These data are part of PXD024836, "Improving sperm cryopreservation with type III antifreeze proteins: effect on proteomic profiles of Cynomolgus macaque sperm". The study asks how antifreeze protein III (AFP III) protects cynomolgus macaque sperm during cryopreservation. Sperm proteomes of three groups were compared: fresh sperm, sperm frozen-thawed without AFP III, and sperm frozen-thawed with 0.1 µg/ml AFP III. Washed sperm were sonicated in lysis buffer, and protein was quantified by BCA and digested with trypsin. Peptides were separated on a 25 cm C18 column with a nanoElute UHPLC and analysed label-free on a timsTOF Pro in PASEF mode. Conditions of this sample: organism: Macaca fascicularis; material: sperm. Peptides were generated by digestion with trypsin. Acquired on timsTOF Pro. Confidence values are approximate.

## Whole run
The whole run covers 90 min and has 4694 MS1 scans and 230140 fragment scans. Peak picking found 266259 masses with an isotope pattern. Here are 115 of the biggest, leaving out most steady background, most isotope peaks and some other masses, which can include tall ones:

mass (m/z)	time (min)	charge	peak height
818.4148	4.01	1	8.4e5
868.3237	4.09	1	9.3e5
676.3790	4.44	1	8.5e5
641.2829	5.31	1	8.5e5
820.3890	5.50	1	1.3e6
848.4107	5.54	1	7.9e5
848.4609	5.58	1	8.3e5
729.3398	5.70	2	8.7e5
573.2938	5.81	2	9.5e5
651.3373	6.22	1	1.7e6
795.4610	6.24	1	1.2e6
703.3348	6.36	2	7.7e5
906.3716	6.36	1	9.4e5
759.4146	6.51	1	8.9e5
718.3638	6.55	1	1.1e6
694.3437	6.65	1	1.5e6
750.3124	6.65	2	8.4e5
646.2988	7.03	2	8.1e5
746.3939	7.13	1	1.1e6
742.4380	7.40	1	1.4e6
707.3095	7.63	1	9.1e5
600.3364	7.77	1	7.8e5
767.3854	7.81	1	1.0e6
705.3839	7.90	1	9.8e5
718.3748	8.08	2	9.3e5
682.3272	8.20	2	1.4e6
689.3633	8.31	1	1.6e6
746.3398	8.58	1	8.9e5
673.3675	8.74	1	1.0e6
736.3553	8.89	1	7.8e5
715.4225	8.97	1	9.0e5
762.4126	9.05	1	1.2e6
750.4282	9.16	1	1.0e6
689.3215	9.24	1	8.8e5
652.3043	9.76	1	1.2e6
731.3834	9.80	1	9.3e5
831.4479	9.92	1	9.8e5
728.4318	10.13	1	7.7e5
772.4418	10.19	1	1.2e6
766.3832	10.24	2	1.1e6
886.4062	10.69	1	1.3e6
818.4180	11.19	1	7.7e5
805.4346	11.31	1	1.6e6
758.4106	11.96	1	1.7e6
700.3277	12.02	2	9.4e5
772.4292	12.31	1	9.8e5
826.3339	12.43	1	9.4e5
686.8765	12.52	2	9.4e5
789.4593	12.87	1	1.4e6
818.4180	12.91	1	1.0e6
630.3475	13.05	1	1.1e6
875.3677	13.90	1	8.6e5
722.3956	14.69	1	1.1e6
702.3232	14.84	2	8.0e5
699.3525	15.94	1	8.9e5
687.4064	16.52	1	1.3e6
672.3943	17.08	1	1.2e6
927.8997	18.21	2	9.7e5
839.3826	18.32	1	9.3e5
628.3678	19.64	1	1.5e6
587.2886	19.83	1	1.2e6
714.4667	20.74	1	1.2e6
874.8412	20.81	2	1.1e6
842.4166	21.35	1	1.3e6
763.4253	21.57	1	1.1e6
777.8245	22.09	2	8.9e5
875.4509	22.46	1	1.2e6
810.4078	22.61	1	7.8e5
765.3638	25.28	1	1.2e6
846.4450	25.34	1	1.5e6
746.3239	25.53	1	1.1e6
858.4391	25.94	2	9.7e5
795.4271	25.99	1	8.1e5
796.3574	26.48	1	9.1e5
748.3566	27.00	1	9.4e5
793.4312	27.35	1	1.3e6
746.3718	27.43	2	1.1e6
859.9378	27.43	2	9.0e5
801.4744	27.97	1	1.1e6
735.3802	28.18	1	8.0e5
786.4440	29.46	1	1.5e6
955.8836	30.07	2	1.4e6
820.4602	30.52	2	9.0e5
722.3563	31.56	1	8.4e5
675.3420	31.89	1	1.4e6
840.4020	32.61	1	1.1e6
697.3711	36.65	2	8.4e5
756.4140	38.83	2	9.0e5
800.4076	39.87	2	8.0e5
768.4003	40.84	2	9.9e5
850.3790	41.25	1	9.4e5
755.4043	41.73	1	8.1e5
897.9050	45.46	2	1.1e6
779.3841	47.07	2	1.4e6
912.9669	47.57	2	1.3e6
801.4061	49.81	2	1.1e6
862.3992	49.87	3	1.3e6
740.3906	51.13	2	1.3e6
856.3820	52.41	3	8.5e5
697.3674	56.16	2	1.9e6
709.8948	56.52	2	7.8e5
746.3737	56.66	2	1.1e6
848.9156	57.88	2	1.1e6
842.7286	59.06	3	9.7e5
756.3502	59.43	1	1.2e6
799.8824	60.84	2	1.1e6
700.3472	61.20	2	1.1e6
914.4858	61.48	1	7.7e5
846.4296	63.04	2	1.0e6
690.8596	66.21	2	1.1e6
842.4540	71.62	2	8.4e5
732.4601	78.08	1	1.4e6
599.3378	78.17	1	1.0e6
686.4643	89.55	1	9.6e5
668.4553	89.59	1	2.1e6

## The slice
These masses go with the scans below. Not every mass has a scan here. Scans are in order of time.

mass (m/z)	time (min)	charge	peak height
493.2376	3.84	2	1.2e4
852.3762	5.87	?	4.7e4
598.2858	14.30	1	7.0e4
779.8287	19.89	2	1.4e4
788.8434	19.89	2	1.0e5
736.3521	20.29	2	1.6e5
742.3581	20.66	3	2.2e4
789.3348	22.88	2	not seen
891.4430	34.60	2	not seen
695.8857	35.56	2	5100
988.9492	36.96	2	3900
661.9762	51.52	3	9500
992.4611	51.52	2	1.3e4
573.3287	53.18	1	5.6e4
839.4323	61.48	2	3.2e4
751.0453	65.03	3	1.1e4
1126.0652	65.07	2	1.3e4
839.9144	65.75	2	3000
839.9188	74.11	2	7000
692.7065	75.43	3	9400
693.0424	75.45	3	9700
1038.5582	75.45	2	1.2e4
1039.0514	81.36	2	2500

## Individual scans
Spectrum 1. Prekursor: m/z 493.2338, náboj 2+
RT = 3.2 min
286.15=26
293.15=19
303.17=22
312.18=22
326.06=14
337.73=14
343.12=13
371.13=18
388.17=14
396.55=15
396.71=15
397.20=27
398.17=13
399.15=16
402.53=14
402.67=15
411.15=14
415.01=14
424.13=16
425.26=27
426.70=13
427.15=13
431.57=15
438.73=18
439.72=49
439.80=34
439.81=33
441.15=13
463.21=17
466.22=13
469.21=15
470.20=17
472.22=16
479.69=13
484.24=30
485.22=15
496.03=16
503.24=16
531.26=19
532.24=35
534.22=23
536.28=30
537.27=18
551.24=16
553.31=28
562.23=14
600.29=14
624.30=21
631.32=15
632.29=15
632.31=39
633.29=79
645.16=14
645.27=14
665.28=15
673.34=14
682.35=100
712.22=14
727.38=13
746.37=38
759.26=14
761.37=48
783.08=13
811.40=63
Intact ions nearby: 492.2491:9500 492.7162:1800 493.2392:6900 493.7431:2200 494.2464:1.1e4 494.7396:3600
Peak labels: y2 +HR 312.18, y3 +L 425.26, y4 +Q 553.31, y5 +E 682.35, y6 +E 811.40, y4-17 536.28, y6-18(2+) 397.20, parent-18(2+) 484.24
Ranking:
  SSEEQLHR (98%)

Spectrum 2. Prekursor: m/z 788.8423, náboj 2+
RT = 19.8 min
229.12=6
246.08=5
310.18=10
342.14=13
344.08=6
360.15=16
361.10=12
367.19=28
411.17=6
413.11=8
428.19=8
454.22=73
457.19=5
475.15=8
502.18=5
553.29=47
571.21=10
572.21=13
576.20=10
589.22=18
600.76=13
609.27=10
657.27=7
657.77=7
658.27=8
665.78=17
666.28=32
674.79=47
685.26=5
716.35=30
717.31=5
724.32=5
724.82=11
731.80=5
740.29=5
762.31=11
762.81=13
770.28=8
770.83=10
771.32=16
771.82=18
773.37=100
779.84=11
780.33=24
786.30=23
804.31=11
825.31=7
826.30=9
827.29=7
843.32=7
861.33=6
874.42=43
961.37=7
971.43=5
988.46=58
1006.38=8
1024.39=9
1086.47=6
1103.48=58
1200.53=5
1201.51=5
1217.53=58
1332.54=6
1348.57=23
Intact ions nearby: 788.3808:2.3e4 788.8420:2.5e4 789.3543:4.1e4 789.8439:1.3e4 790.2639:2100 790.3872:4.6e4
Peak labels: y3 +GYK 367.19, y4 +S 454.22, y5 +V 553.29, y6 +Y 716.35, y7 +G 773.37, y8 +T 874.42, y9 +N 988.46, y10 +D 1103.48, y11 +N 1217.53, y11(2+) 609.27, y12 +M 1348.57, y12(2+) 674.79, y13(2+) +V 724.32, b2 +EV 229.12, b3 +M 360.15, b5 +ND 589.22, b7 +NT 804.31, b8 +G 861.33, b9 +Y 1024.39, y9-17 971.43, y10-17 1086.47, y11-17(2+) 600.76, y12-18(2+) 665.78, y12-17(2+) 666.28, b3-18 342.14, b5-18 571.21, b6-18 685.26, b7-18 786.30, b8-18 843.32, b9-18 1006.38, parent-18(2+) 779.84, parent-17(2+) 780.33, int MNDN 475.15
Ranking:
  EVMNDNTGYVSGYK (99%)

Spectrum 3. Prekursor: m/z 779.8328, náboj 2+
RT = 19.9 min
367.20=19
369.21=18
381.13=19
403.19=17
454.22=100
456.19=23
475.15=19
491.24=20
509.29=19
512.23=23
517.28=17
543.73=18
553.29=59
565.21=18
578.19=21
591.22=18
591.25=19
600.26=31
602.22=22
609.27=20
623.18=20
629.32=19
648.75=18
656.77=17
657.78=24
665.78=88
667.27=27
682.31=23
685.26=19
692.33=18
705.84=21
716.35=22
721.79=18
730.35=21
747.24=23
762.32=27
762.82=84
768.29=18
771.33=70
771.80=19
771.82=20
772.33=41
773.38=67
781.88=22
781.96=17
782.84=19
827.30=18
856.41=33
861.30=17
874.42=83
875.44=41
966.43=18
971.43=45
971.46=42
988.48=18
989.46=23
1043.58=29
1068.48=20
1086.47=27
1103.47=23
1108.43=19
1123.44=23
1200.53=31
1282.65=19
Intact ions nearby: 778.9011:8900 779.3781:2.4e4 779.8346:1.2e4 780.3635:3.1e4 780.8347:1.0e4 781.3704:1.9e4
Peak labels: y3 +GYK 367.20, y4 +S 454.22, y5 +V 553.29, y6 +Y 716.35, y7 +G 773.38, y8 +T 874.42, y9 +N 988.48, y11(2+) +ND[-18.0106] 600.26, y12(2+) +M 665.78, b6 685.26, y8-18 856.41, y9-17 971.46, y11-18(2+) 591.25, y12-18(2+) 656.77, b4-18 456.19, b7-18 768.29, parent-17(2+) 771.33
Ranking:
  EVMND[-18.0106]NTGYVSGYK (35%)
  E[-18.0106]VMNDNTGYVSGYK (35%)
  something unlisted (30%)
The peaks do not settle the modification site.

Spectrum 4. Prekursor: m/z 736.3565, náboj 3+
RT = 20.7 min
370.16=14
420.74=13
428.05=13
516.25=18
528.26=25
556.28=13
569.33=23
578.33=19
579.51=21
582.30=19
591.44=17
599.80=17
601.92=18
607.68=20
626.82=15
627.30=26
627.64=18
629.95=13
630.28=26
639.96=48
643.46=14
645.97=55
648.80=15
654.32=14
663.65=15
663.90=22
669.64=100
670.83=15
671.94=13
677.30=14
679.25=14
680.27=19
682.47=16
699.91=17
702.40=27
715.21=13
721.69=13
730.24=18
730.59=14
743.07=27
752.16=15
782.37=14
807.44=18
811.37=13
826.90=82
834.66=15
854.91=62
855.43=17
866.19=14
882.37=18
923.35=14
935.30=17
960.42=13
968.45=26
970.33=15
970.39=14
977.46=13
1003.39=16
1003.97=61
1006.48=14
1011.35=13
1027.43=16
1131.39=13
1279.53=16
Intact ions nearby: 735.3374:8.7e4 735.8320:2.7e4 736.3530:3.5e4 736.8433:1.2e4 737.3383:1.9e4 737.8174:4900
Peak labels: y6 702.40, y12(2+) 626.82, y18(2+) 854.91, y21(2+) +GT[-18.0106]S 968.45, y22(2+) +A 1003.97, b7 556.28
Ranking:
  SLAGT[-18.0106]SGPGASSGPSGDHSELVVR (20%)
  SLAGTS[-18.0106]GPGASSGPSGDHSELVVR (15%)
  something unlisted (65%)
The peaks do not settle the modification site.

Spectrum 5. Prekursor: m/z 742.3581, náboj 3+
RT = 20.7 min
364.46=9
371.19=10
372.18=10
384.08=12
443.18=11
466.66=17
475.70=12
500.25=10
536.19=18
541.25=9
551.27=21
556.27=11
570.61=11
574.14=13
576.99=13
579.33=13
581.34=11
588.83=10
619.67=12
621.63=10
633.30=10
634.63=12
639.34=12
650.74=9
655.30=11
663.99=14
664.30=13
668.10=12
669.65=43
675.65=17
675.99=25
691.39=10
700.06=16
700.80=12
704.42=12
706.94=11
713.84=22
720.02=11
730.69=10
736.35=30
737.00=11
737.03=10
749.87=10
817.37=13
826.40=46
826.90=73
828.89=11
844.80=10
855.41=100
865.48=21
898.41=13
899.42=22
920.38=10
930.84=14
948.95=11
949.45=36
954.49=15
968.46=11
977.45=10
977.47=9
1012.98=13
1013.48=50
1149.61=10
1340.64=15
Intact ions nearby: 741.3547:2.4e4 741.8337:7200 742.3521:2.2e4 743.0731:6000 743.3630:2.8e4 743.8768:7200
Peak labels: y8 954.49, y14(2+) 713.84, y17(2+) +PGA 826.40, y19(2+) +SG 898.41, y20(2+) +T 948.95, y21(2+) +G 977.47, y22(2+) +A 1012.98, y22(3+) 675.65, y21-18(2+) 968.46, b7-18 556.27, parent-18(3+) 736.35, y22(3+) isotope 675.99, y17(2+) isotope 826.90
Ranking:
  SLAGTSGPGASSGPSGDHSELVVR (90%)

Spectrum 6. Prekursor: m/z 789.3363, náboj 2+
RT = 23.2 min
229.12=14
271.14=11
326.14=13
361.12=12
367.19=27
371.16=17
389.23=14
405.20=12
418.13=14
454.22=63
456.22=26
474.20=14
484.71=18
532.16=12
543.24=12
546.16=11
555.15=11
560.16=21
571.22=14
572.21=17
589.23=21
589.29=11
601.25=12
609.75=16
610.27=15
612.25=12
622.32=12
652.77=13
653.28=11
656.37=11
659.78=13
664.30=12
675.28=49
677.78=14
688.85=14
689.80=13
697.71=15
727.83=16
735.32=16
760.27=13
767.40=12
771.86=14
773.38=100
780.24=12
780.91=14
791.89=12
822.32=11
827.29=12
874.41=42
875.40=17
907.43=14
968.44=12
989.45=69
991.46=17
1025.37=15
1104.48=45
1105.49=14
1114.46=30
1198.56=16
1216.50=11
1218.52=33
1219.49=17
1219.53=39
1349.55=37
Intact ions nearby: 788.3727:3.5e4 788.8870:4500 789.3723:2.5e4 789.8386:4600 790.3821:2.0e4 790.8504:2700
Compared with scan 2, this peptide measures about 0.99 Da heavier. The peaks in common include that scan's b2, b5, y3, y4, y7 and y8. Moved by the same mass, divided by the ion's charge: scan 2's b9 to 1025.37, y9 to 989.45, y10 to 1104.48, y11 to 1218.52, y11(2+) to 609.75.
Peak labels: y3 +GYK 367.19, y4 +S 454.22, y7 +GYV 773.38, y8 +T 874.41, y9 +N[+0.9840] 989.45, y10 +D 1104.48, y11 +N 1218.52, y11(2+) 609.75, y12 +M 1349.55, y12(2+) 675.28, b2 +EV 229.12, b4 +MN 474.20, b5 +D 589.23, b9 1025.37, y11-17(2+) 601.25, b5-18 571.22, y11 isotope 1219.53
Ranking:
  EVMNDN[+0.9840]TGYVSGYK (98%)

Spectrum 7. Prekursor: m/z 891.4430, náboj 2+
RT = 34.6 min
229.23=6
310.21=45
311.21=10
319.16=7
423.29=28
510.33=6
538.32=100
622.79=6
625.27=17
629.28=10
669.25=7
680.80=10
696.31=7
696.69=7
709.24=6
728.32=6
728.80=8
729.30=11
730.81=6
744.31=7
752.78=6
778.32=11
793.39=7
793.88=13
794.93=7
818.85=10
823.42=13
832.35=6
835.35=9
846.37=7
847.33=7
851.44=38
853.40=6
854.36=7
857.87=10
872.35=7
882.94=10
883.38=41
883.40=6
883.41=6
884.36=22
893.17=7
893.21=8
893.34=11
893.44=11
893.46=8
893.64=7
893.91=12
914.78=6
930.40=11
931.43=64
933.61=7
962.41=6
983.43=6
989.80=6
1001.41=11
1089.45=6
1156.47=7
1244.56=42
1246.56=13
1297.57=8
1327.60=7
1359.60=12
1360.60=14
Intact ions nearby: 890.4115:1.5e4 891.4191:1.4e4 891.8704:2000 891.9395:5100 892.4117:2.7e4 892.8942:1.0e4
Peak labels: y3 +GDK 319.16, y9 931.43, y12 +PTD 1244.56, y12(2+) 622.79, y13 +D 1359.60, y15(2+) +IL 793.39, b3 +PVI 310.21, b4 +L 423.29, b5 +D 538.32, b8 +PTD 851.44, y14-17(2+) 728.32, a5 510.33, parent-17(2+) 882.94, y13 isotope 1360.60
Ranking:
  PVILDPTDPTNNVSGDK (80%)
  something unlisted (20%)

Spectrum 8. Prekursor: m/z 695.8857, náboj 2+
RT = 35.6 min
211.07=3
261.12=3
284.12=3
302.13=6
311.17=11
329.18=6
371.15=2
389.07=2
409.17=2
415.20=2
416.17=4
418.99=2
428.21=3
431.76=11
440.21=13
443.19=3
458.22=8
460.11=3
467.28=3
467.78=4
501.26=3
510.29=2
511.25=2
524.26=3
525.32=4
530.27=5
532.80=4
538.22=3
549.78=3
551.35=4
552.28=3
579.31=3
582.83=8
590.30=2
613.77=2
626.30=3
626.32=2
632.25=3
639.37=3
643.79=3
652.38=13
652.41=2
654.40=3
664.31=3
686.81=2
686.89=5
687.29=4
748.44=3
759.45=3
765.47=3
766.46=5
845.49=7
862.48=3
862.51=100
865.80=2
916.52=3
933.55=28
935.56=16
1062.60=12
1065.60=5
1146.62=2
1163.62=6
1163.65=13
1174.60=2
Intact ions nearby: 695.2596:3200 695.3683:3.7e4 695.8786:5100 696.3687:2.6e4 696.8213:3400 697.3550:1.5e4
Peak labels: y6 652.38, y7 +L 765.47, y8 +P 862.51, y8(2+) 431.76, y9 +A 933.55, y9(2+) 467.28, y10 +E 1062.60, y11 +T 1163.65, b3 +NIT 329.18, b4 +E 458.22, b6 +AP 626.32, y7-17 748.44, y8-17 845.49, y9-17 916.52, y11-17 1146.62, b3-18 311.17, b4-18 440.21, b5-18 511.25, parent-18(2+) 686.89, int TEA 302.13
Ranking:
  NITEAPLGAVLHR (99%)

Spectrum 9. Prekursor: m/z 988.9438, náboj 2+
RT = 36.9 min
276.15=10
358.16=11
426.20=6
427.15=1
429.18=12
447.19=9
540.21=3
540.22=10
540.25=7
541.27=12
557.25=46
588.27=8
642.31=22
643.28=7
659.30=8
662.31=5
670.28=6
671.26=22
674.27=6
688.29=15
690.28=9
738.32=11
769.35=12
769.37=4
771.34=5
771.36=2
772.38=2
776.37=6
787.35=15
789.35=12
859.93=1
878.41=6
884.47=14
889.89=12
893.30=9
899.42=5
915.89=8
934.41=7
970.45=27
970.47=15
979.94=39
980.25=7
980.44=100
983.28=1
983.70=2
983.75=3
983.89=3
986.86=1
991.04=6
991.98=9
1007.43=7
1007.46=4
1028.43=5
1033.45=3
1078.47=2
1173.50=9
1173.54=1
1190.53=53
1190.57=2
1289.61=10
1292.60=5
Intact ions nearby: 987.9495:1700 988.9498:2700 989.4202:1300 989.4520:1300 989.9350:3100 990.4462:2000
Peak labels: y2 +EK 276.15, y4 +QH 541.27, y5 +T 642.31, y6 +E 771.36, y7 +Q 899.42, y8 +A 970.45, y10 +GY 1190.53, y11 +V 1289.61, b5 557.25, b6 +M 688.29, b7 +V 787.35, b9 +GY 1007.43, b10 +A 1078.47, b16(2+) 915.89, y10-17 1173.50, b5-17 540.22, b6-18 670.28, b6-17 671.26, b7-18 769.35, parent-18(2+) 979.94, parent-17(2+) 980.44, int IED 358.16
Ranking:
  QAIEDMVGYAQETQHEK (99%)

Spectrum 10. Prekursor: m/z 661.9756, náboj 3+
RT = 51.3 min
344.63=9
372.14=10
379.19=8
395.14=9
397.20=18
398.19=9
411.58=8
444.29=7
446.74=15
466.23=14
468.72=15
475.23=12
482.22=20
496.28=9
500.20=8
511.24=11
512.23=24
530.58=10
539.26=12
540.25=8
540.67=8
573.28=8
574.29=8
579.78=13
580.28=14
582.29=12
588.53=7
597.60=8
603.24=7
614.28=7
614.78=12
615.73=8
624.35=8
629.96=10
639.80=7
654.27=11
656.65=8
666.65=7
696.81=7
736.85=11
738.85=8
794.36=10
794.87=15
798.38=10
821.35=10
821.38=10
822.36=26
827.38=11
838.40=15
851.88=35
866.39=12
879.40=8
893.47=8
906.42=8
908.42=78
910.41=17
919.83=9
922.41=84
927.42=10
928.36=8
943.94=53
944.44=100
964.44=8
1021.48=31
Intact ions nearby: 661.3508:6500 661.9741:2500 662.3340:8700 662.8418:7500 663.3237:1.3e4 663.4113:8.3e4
Peak labels: y3 +YHR 475.23, y6 +C[+57.0215]SV 821.38, y7 +T 922.41, y8 +V 1021.48, y8(2+) 511.24, y9(2+) +H 579.78, y12(2+) +LNS 736.85, y13(2+) +D 794.36, y14(2+) +D 851.88, y15(2+) +L 908.42, y16(2+) +A 943.94, b4 397.20, b5 +D 512.23, b9(2+) 482.22, b11(2+) +VT 582.29, y10-18(2+) 614.28, y10-17(2+) 614.78, b4-18 379.19, b11-18(2+) 573.28, b13-18(2+) 696.81, y9(2+) isotope 580.28, y13(2+) isotope 794.87, y16(2+) isotope 944.44
Ranking:
  PALDDLNSHVTC[+57.0215]SVYHR (99%)

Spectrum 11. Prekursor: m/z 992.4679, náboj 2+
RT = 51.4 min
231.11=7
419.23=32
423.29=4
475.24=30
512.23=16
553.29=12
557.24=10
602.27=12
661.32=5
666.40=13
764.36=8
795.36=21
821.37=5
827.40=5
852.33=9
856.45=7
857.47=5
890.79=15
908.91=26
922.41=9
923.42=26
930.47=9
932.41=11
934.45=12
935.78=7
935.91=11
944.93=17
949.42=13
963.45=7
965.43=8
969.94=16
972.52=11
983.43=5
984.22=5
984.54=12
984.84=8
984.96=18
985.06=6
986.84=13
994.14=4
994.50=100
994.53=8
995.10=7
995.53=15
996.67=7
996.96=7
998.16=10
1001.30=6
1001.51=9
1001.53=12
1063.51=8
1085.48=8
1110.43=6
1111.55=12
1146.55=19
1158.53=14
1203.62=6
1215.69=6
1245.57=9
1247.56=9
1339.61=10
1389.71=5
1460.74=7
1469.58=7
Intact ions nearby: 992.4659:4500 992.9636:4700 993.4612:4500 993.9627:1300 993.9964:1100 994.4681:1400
Same neutral mass as scan 10, at another charge and at about the same time. Recurring here: that scan's b5, y3, y6 and y7.
Peak labels: y3 +YHR 475.24, y5 +SV 661.32, y6 +C[+57.0215] 821.37, y7 +T 922.41, y9 +HV 1158.53, y10 +S 1245.57, b5 512.23, b9 963.45, b11-17 1146.55
Ranking:
  PALDDLNSHVTC[+57.0215]SVYHR (85%)
  something unlisted (15%)

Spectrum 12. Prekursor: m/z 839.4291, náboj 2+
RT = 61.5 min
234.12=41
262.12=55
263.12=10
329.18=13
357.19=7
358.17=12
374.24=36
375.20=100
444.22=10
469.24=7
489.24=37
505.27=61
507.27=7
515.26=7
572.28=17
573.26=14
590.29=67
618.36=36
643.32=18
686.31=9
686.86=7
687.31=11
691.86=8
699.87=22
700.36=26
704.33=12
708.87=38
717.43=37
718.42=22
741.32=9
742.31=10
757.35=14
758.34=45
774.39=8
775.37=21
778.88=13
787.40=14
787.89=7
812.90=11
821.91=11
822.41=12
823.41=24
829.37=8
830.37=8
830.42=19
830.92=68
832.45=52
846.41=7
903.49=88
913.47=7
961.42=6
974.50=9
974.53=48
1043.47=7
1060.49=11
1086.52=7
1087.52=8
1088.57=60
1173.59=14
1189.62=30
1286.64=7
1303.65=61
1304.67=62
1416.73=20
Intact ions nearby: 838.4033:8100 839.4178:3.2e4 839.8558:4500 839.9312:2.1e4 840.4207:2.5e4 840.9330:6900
Peak labels: y4 374.24, y5 +M 505.27, y6 +I 618.36, y7 +V 717.43, y8 +D 832.45, y9 +A 903.49, y10 +A 974.53, y11 +N 1088.57, y12 +T 1189.62, y13 +N 1303.65, y14 +I 1416.73, y14(2+) 708.87, b2 +NF 262.12, b3 +I 375.20, b4 +N 489.24, b5 +T 590.29, b6 +N 704.33, b7 +A 775.37, b8 +A 846.41, b9 +D 961.42, b10 +V 1060.49, b11 +I 1173.59, y13-17 1286.64, y13-18(2+) 643.32, y14-18(2+) 699.87, y14-17(2+) 700.36, b3-18 357.19, b3-17 358.17, b5-18 572.28, b5-17 573.26, b6-18 686.31, b6-17 687.31, b7-18 757.35, b7-17 758.34, b8-17 829.37, b10-17 1043.47, a2 234.12, parent-18(2+) 830.42, parent-17(2+) 830.92, int INT 329.18, b8-17 isotope 830.37, y13 isotope 1304.67
Ranking:
  NFINTNAADVIMGVAK (99%)

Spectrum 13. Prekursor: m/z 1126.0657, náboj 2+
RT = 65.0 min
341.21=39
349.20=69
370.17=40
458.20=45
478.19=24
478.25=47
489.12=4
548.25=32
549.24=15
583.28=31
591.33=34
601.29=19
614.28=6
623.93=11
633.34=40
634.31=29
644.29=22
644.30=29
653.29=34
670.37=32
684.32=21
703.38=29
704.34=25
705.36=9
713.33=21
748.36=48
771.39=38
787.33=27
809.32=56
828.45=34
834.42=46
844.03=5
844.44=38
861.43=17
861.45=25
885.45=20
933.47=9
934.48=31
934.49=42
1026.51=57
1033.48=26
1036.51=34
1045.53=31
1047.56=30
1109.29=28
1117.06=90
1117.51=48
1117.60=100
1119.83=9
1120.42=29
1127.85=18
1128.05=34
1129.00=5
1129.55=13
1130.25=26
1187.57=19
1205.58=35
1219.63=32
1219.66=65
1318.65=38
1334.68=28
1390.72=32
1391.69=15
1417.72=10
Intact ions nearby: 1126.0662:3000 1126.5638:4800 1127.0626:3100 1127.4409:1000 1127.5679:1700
Peak labels: y3 +TTK 349.20, y4 +E 478.25, y5 +L 591.33, y6 +N 705.36, y7 +E 834.42, y8 +V 933.47, y10 +AL 1117.60, y13 +GDT 1390.72, b7 601.29, b8 +F 748.36, b9 +L 861.45, b11 +GD 1033.48, b13 +TA 1205.58, b14 +L 1318.65, b15 +V 1417.72, b7-18 583.28, b12-17 1117.51, b13-18 1187.57, parent-18(2+) 1117.06
Ranking:
  LSAASGNFLGDTALVENLETTK (99%)

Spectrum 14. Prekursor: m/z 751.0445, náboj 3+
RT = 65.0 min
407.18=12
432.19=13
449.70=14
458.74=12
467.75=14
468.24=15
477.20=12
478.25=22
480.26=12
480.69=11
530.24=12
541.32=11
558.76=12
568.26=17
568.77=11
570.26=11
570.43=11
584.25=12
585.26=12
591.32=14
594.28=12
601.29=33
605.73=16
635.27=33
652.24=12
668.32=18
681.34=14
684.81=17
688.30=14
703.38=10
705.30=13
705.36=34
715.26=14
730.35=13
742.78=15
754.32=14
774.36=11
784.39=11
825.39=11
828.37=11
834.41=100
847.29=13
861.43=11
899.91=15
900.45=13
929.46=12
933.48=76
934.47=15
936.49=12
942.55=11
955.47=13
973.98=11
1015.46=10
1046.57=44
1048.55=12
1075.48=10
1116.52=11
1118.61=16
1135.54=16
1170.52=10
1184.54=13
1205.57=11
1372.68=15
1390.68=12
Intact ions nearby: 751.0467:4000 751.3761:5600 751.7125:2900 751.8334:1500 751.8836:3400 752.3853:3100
Same neutral mass as scan 13, in a different charge state and at about the same time. Recurring here: that scan's b7, b9, b13, y4, y5, y6, y7 and y8.
Peak labels: y4 478.25, y5 +L 591.32, y6 +N 705.36, y7 +E 834.41, y8 +V 933.48, y9 +L 1046.57, y13 1390.68, b7 601.29, b9 +FL 861.43, b13 1205.57, y8-17(2+) 458.74, y13-18 1372.68, b8-18 730.35, b10-18 900.45, b11-18 1015.46, b12-18 1116.52
Ranking:
  LSAASGNFLGDTALVENLETTK (90%)

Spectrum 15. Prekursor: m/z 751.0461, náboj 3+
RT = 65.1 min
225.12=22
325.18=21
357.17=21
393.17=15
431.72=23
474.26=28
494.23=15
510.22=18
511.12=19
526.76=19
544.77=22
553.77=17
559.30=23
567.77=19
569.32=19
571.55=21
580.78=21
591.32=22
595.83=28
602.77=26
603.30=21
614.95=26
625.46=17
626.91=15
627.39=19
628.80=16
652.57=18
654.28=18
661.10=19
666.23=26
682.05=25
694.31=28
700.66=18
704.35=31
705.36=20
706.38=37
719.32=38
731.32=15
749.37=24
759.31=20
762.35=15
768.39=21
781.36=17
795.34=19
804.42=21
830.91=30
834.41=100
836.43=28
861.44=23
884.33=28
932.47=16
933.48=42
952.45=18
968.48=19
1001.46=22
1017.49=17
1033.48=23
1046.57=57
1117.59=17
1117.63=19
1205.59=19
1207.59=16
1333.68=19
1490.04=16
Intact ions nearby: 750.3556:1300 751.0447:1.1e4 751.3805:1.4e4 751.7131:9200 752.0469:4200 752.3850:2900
The same neutral mass as scan 13, at another charge and at about the same time. Recurring here: that scan's b9, b11, b13, y6, y7, y8 and y10.
Peak labels: y6 705.36, y7 +E 834.41, y8 +V 933.48, y9 +L 1046.57, y10 +A 1117.59, y10(2+) 559.30, y12 +DT 1333.68, b9 861.44, b11 +GD 1033.48, b13 +TA 1205.59, y20-17(2+) 1017.49, b4-18 325.18, b8-17 731.32
Ranking:
  LSAASGNFLGDTALVENLETTK (90%)

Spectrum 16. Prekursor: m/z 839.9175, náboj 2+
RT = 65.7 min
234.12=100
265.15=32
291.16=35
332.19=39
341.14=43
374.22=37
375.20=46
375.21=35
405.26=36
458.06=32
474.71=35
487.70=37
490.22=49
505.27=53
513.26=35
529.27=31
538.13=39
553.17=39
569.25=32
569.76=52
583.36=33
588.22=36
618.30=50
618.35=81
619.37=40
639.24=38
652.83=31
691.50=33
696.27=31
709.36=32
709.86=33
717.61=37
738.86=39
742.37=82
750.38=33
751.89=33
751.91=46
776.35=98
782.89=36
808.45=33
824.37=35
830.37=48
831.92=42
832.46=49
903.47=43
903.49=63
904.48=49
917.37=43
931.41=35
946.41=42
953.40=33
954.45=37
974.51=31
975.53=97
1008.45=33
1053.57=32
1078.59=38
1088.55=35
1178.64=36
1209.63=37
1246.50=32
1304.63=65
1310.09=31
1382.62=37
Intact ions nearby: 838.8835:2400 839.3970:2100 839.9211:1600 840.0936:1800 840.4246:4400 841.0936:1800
Relative to scan 12, this peptide measures about 0.98 Da heavier. The peaks in common include scan 12's b3, y5, y6, y8, y9, y10 and y11. Shifted by that mass, divided by the ion's charge: scan 12's b4 to 490.22, b7 to 776.35, y13 to 1304.63, y14(2+) to 709.36.
Peak labels: y5 505.27, y6 +I 618.35, y8 +DV 832.46, y9 +A 903.49, y10 +A 974.51, y11 +N 1088.55, y13 +N[+0.9840]T 1304.63, y13(2+) 652.83, y14(2+) +I 709.36, y15(2+) +F 782.89, b3 +NFI 375.21, b4 +N[+0.9840] 490.22, b7 +TNA 776.35, b8-17 830.37, a2 234.12, y14(2+) isotope 709.86
Ranking:
  NFIN[+0.9840]TNAADVIMGVAK (70%)
  NFINTN[+0.9840]AADVIMGVAK (10%)
  something unlisted (20%)
The peaks do not settle the modification site.

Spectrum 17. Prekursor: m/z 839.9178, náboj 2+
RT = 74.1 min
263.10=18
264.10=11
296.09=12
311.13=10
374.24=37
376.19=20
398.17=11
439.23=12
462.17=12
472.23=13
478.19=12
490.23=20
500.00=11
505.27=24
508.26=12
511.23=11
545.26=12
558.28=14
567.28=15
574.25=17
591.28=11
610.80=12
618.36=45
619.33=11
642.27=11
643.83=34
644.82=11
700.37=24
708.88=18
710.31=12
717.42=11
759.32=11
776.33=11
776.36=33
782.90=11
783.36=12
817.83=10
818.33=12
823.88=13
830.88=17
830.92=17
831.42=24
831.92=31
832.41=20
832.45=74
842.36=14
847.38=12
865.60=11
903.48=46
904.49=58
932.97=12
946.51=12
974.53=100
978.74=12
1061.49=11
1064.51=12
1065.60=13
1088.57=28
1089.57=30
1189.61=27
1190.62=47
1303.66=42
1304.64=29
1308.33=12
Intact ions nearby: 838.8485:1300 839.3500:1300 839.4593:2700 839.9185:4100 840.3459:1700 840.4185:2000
Against scan 12, this peptide measures about 0.98 Da heavier. Recurring here: scan 12's y7, y8, y9, y10, y11, y12, y13 and y14(2+). Moved by the same mass: that scan's b2 to 263.10, b4 to 490.23, b5 to 591.28, b7 to 776.36, b8 to 847.38.
Peak labels: y4 374.24, y5 +M 505.27, y6 +I 618.36, y7 +V 717.42, y8 +D 832.45, y9 +A 903.48, y10 +A 974.53, y11 +N 1088.57, y12 +T 1189.61, y13 +N 1303.66, y14(2+) +I 708.88, b2 +N[+0.9840]F 263.10, b3 +I 376.19, b4 +N 490.23, b5 +T 591.28, b7 +NA 776.36, b8 +A 847.38, b10 +DV 1061.49, y13-17(2+) 643.83, y14-17(2+) 700.37, b4-18 472.23, b5-17 574.25, b7-17 759.32, parent-18(2+) 830.92, parent-17(2+) 831.42, parent-17(2+) isotope 831.92, y11 isotope 1089.57
Ranking:
  N[+0.9840]FINTNAADVIMGVAK (95%)

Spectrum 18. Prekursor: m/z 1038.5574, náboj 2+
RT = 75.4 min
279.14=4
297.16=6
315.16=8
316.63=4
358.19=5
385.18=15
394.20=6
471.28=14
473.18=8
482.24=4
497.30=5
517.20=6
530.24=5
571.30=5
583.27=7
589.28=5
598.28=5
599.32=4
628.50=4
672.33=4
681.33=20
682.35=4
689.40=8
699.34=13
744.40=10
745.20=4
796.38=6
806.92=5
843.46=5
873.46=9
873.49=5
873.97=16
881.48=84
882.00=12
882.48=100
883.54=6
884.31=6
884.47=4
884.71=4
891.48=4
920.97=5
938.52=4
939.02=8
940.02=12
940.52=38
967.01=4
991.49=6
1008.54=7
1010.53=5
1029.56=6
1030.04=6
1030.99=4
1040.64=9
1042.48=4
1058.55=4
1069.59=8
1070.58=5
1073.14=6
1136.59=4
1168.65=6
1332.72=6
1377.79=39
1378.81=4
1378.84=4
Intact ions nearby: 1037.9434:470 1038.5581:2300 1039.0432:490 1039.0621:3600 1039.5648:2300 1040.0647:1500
Peak labels: y4 471.28, y6 +C[+57.0215]L 744.40, y7 +V 843.46, y8 +P 940.52, y12 1377.79, y12(2+) 689.40, y15(2+) +PWT 881.48, b3 +NSI 315.16, b5 +PW 598.28, b6 +T 699.34, b7 +P 796.38, b9 +LV 1008.54, b10 +Q 1136.59, b12 +PV 1332.72, b4-18 394.20, b6-18 681.33, b8-18 891.48, parent-18(2+) 1029.56, parent-17(2+) 1030.04, int PWT 385.18
Ranking:
  NSIPWTPLVQPVC[+57.0215]LPNIK (90%)

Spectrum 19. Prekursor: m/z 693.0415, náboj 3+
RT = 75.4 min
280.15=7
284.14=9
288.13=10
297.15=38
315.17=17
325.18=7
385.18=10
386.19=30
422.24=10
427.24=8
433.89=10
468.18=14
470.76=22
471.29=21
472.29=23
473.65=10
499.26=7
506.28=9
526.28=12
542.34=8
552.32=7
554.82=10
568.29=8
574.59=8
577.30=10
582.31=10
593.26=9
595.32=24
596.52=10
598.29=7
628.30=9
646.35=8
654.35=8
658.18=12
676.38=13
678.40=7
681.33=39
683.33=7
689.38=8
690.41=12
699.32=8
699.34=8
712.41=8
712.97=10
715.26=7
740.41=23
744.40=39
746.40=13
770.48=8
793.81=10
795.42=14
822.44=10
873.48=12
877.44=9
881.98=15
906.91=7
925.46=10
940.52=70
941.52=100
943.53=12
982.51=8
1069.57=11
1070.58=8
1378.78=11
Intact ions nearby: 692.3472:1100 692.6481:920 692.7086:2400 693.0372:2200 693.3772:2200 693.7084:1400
Relative to scan 18, this peptide measures about 1.00 Da heavier. Shared peaks include scan 18's b3, b5, b6, y4, y6 and y8. Shifted by that mass, divided by the ion's charge: scan 18's y12 to 1378.78, y15(2+) to 881.98.
Peak labels: y4 471.29, y6 +C[+57.0215]L 744.40, y7(2+) +V 422.24, y8 +P 940.52, y8(2+) 470.76, y9 +Q[+0.9840] 1069.57, y12 +PLV 1378.78, y13(2+) +T 740.41, y15(2+) +PW 881.98, b3 +NSI 315.17, b5 +PW 598.29, b6 +T 699.34, y15-17(2+) 873.48, b3-18 297.15, b6-18 681.33, int LPN 325.18, int PWTPL 595.32
Ranking:
  NSIPWTPLVQ[+0.9840]PVC[+57.0215]LPNIK (90%)

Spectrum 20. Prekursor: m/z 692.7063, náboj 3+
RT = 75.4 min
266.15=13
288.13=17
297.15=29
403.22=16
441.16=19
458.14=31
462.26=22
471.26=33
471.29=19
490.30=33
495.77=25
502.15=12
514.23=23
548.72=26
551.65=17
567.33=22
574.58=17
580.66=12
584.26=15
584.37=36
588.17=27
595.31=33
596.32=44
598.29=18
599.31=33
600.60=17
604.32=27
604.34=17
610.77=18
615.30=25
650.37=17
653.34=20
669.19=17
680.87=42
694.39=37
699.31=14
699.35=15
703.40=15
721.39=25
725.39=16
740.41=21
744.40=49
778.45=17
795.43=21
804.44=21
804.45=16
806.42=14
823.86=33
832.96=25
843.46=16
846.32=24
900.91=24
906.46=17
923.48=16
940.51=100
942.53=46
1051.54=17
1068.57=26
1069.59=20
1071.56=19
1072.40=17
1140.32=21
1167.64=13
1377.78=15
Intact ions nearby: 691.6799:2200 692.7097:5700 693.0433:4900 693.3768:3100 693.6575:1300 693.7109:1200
The same neutral mass as scan 18, in a different charge state and at about the same time. The peaks in common include that scan's b5, y4, y6, y7, y8 and y12.
Peak labels: y4 471.29, y5 +L 584.37, y6 +C[+57.0215] 744.40, y7 +V 843.46, y8 +P 940.51, y9 +Q 1068.57, y10 +V 1167.64, y12 +PL 1377.78, y14(2+) +WT 832.96, b5 598.29, y8-17 923.48, y9-17 1051.54, y12-17(2+) 680.87, int PWTPLV 694.39
Ranking:
  NSIPWTPLVQPVC[+57.0215]LPNIK (99%)

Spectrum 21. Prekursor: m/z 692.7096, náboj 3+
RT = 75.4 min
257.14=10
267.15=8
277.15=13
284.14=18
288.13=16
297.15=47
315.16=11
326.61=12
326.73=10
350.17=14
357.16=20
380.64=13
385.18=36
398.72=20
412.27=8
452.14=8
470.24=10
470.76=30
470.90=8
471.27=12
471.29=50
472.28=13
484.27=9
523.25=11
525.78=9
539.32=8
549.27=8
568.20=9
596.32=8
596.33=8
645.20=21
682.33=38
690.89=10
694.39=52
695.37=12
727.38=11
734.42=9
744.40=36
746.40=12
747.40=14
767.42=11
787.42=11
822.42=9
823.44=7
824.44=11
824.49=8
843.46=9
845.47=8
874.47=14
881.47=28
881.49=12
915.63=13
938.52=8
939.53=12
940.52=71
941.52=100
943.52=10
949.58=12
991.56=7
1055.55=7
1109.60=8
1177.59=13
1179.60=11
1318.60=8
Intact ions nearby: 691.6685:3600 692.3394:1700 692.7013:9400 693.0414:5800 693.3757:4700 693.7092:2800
Same neutral mass as scan 18, in a different charge state and at about the same time. Shared peaks include scan 18's b3, y6, y7, y8 and y15(2+).
Peak labels: y4 471.29, y6 +C[+57.0215]L 744.40, y7 +V 843.46, y8 +P 940.52, y8(2+) 470.76, y15(2+) 881.49, b3 +NSI 315.16, y6-17 727.38, y14-17(2+) 824.44, b3-18 297.15, int PWT 385.18, int PWTPLV 694.39
Ranking:
  NSIPWTPLVQPVC[+57.0215]LPNIK (90%)

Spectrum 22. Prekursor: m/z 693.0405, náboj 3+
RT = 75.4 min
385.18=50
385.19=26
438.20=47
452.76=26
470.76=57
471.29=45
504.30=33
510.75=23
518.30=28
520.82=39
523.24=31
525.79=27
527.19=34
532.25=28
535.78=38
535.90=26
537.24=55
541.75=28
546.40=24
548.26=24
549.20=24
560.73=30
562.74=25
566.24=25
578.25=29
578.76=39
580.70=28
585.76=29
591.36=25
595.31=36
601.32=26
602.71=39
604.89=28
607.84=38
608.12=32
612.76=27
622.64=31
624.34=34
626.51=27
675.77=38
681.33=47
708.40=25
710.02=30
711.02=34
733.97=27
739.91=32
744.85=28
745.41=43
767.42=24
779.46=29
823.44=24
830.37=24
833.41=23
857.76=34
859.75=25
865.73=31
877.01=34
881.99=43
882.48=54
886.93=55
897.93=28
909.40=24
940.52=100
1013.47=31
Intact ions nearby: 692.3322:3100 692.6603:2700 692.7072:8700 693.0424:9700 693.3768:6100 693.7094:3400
Peak labels: y4 471.29, y8 940.52, y8(2+) 470.76, b6-18 681.33
Ranking:
  NSIPWTPLVQPVC[+57.0215]LPNIK picked at isotope +1 (15%)
  NSIPWTPLVQ[+0.9840]PVC[+57.0215]LPNIK (10%)
  something unlisted (75%)
A deamidated peptide is hard to tell from a heavier isotope of the unmodified one.

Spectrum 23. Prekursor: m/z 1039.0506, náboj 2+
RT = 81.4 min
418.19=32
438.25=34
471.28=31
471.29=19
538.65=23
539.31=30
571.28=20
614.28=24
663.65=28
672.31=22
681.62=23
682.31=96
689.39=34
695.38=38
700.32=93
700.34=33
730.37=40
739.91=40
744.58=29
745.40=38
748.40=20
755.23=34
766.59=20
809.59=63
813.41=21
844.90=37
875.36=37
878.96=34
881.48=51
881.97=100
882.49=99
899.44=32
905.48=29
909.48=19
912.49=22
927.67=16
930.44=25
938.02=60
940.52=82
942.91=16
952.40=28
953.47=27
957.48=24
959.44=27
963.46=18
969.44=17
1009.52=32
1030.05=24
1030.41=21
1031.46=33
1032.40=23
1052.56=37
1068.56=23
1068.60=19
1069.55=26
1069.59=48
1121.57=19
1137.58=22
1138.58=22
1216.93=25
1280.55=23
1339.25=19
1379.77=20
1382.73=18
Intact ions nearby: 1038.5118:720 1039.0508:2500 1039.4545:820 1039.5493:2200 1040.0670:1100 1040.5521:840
Compared with scan 21, the neutral mass is about 0.98 Da heavier. The peaks in common include that scan's y4, y8 and y15(2+).
Peak labels: y4 471.29, y8 940.52, y9 +Q 1068.60, y12(2+) +PLV 689.39, y13(2+) +T 739.91, y15(2+) +PW 881.48, y16(2+) +I 938.02, b6 700.34, b9 +PLV 1009.52, b10 +Q 1137.58, b6-18 682.31, parent-18(2+) 1030.05, b10 isotope 1138.58
Ranking:
  N[+0.9840]SIPWTPLVQPVC[+57.0215]LPNIK (65%)
  something unlisted (35%)

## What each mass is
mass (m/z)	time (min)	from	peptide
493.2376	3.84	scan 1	SSEEQLHR
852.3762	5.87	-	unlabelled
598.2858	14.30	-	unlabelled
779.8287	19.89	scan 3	EVMND[-18.0106]NTGYVSGYK (only a guess)
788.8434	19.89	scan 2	EVMNDNTGYVSGYK
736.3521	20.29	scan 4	SLAGT[-18.0106]SGPGASSGPSGDHSELVVR (only a guess)
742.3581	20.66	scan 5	SLAGTSGPGASSGPSGDHSELVVR
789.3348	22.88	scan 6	EVMNDN[+0.9840]TGYVSGYK
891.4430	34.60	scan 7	PVILDPTDPTNNVSGDK (uncertain)
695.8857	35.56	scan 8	NITEAPLGAVLHR
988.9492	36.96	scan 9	QAIEDMVGYAQETQHEK
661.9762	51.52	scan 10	PALDDLNSHVTC[+57.0215]SVYHR
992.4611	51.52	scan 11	PALDDLNSHVTC[+57.0215]SVYHR
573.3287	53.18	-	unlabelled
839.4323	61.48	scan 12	NFINTNAADVIMGVAK
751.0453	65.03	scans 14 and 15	LSAASGNFLGDTALVENLETTK
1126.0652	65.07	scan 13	LSAASGNFLGDTALVENLETTK
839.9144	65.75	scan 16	NFIN[+0.9840]TNAADVIMGVAK (uncertain)
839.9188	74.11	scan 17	N[+0.9840]FINTNAADVIMGVAK
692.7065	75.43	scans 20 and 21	NSIPWTPLVQPVC[+57.0215]LPNIK
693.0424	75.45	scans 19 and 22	NSIPWTPLVQ[+0.9840]PVC[+57.0215]LPNIK
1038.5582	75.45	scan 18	NSIPWTPLVQPVC[+57.0215]LPNIK
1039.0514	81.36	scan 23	N[+0.9840]SIPWTPLVQPVC[+57.0215]LPNIK (uncertain)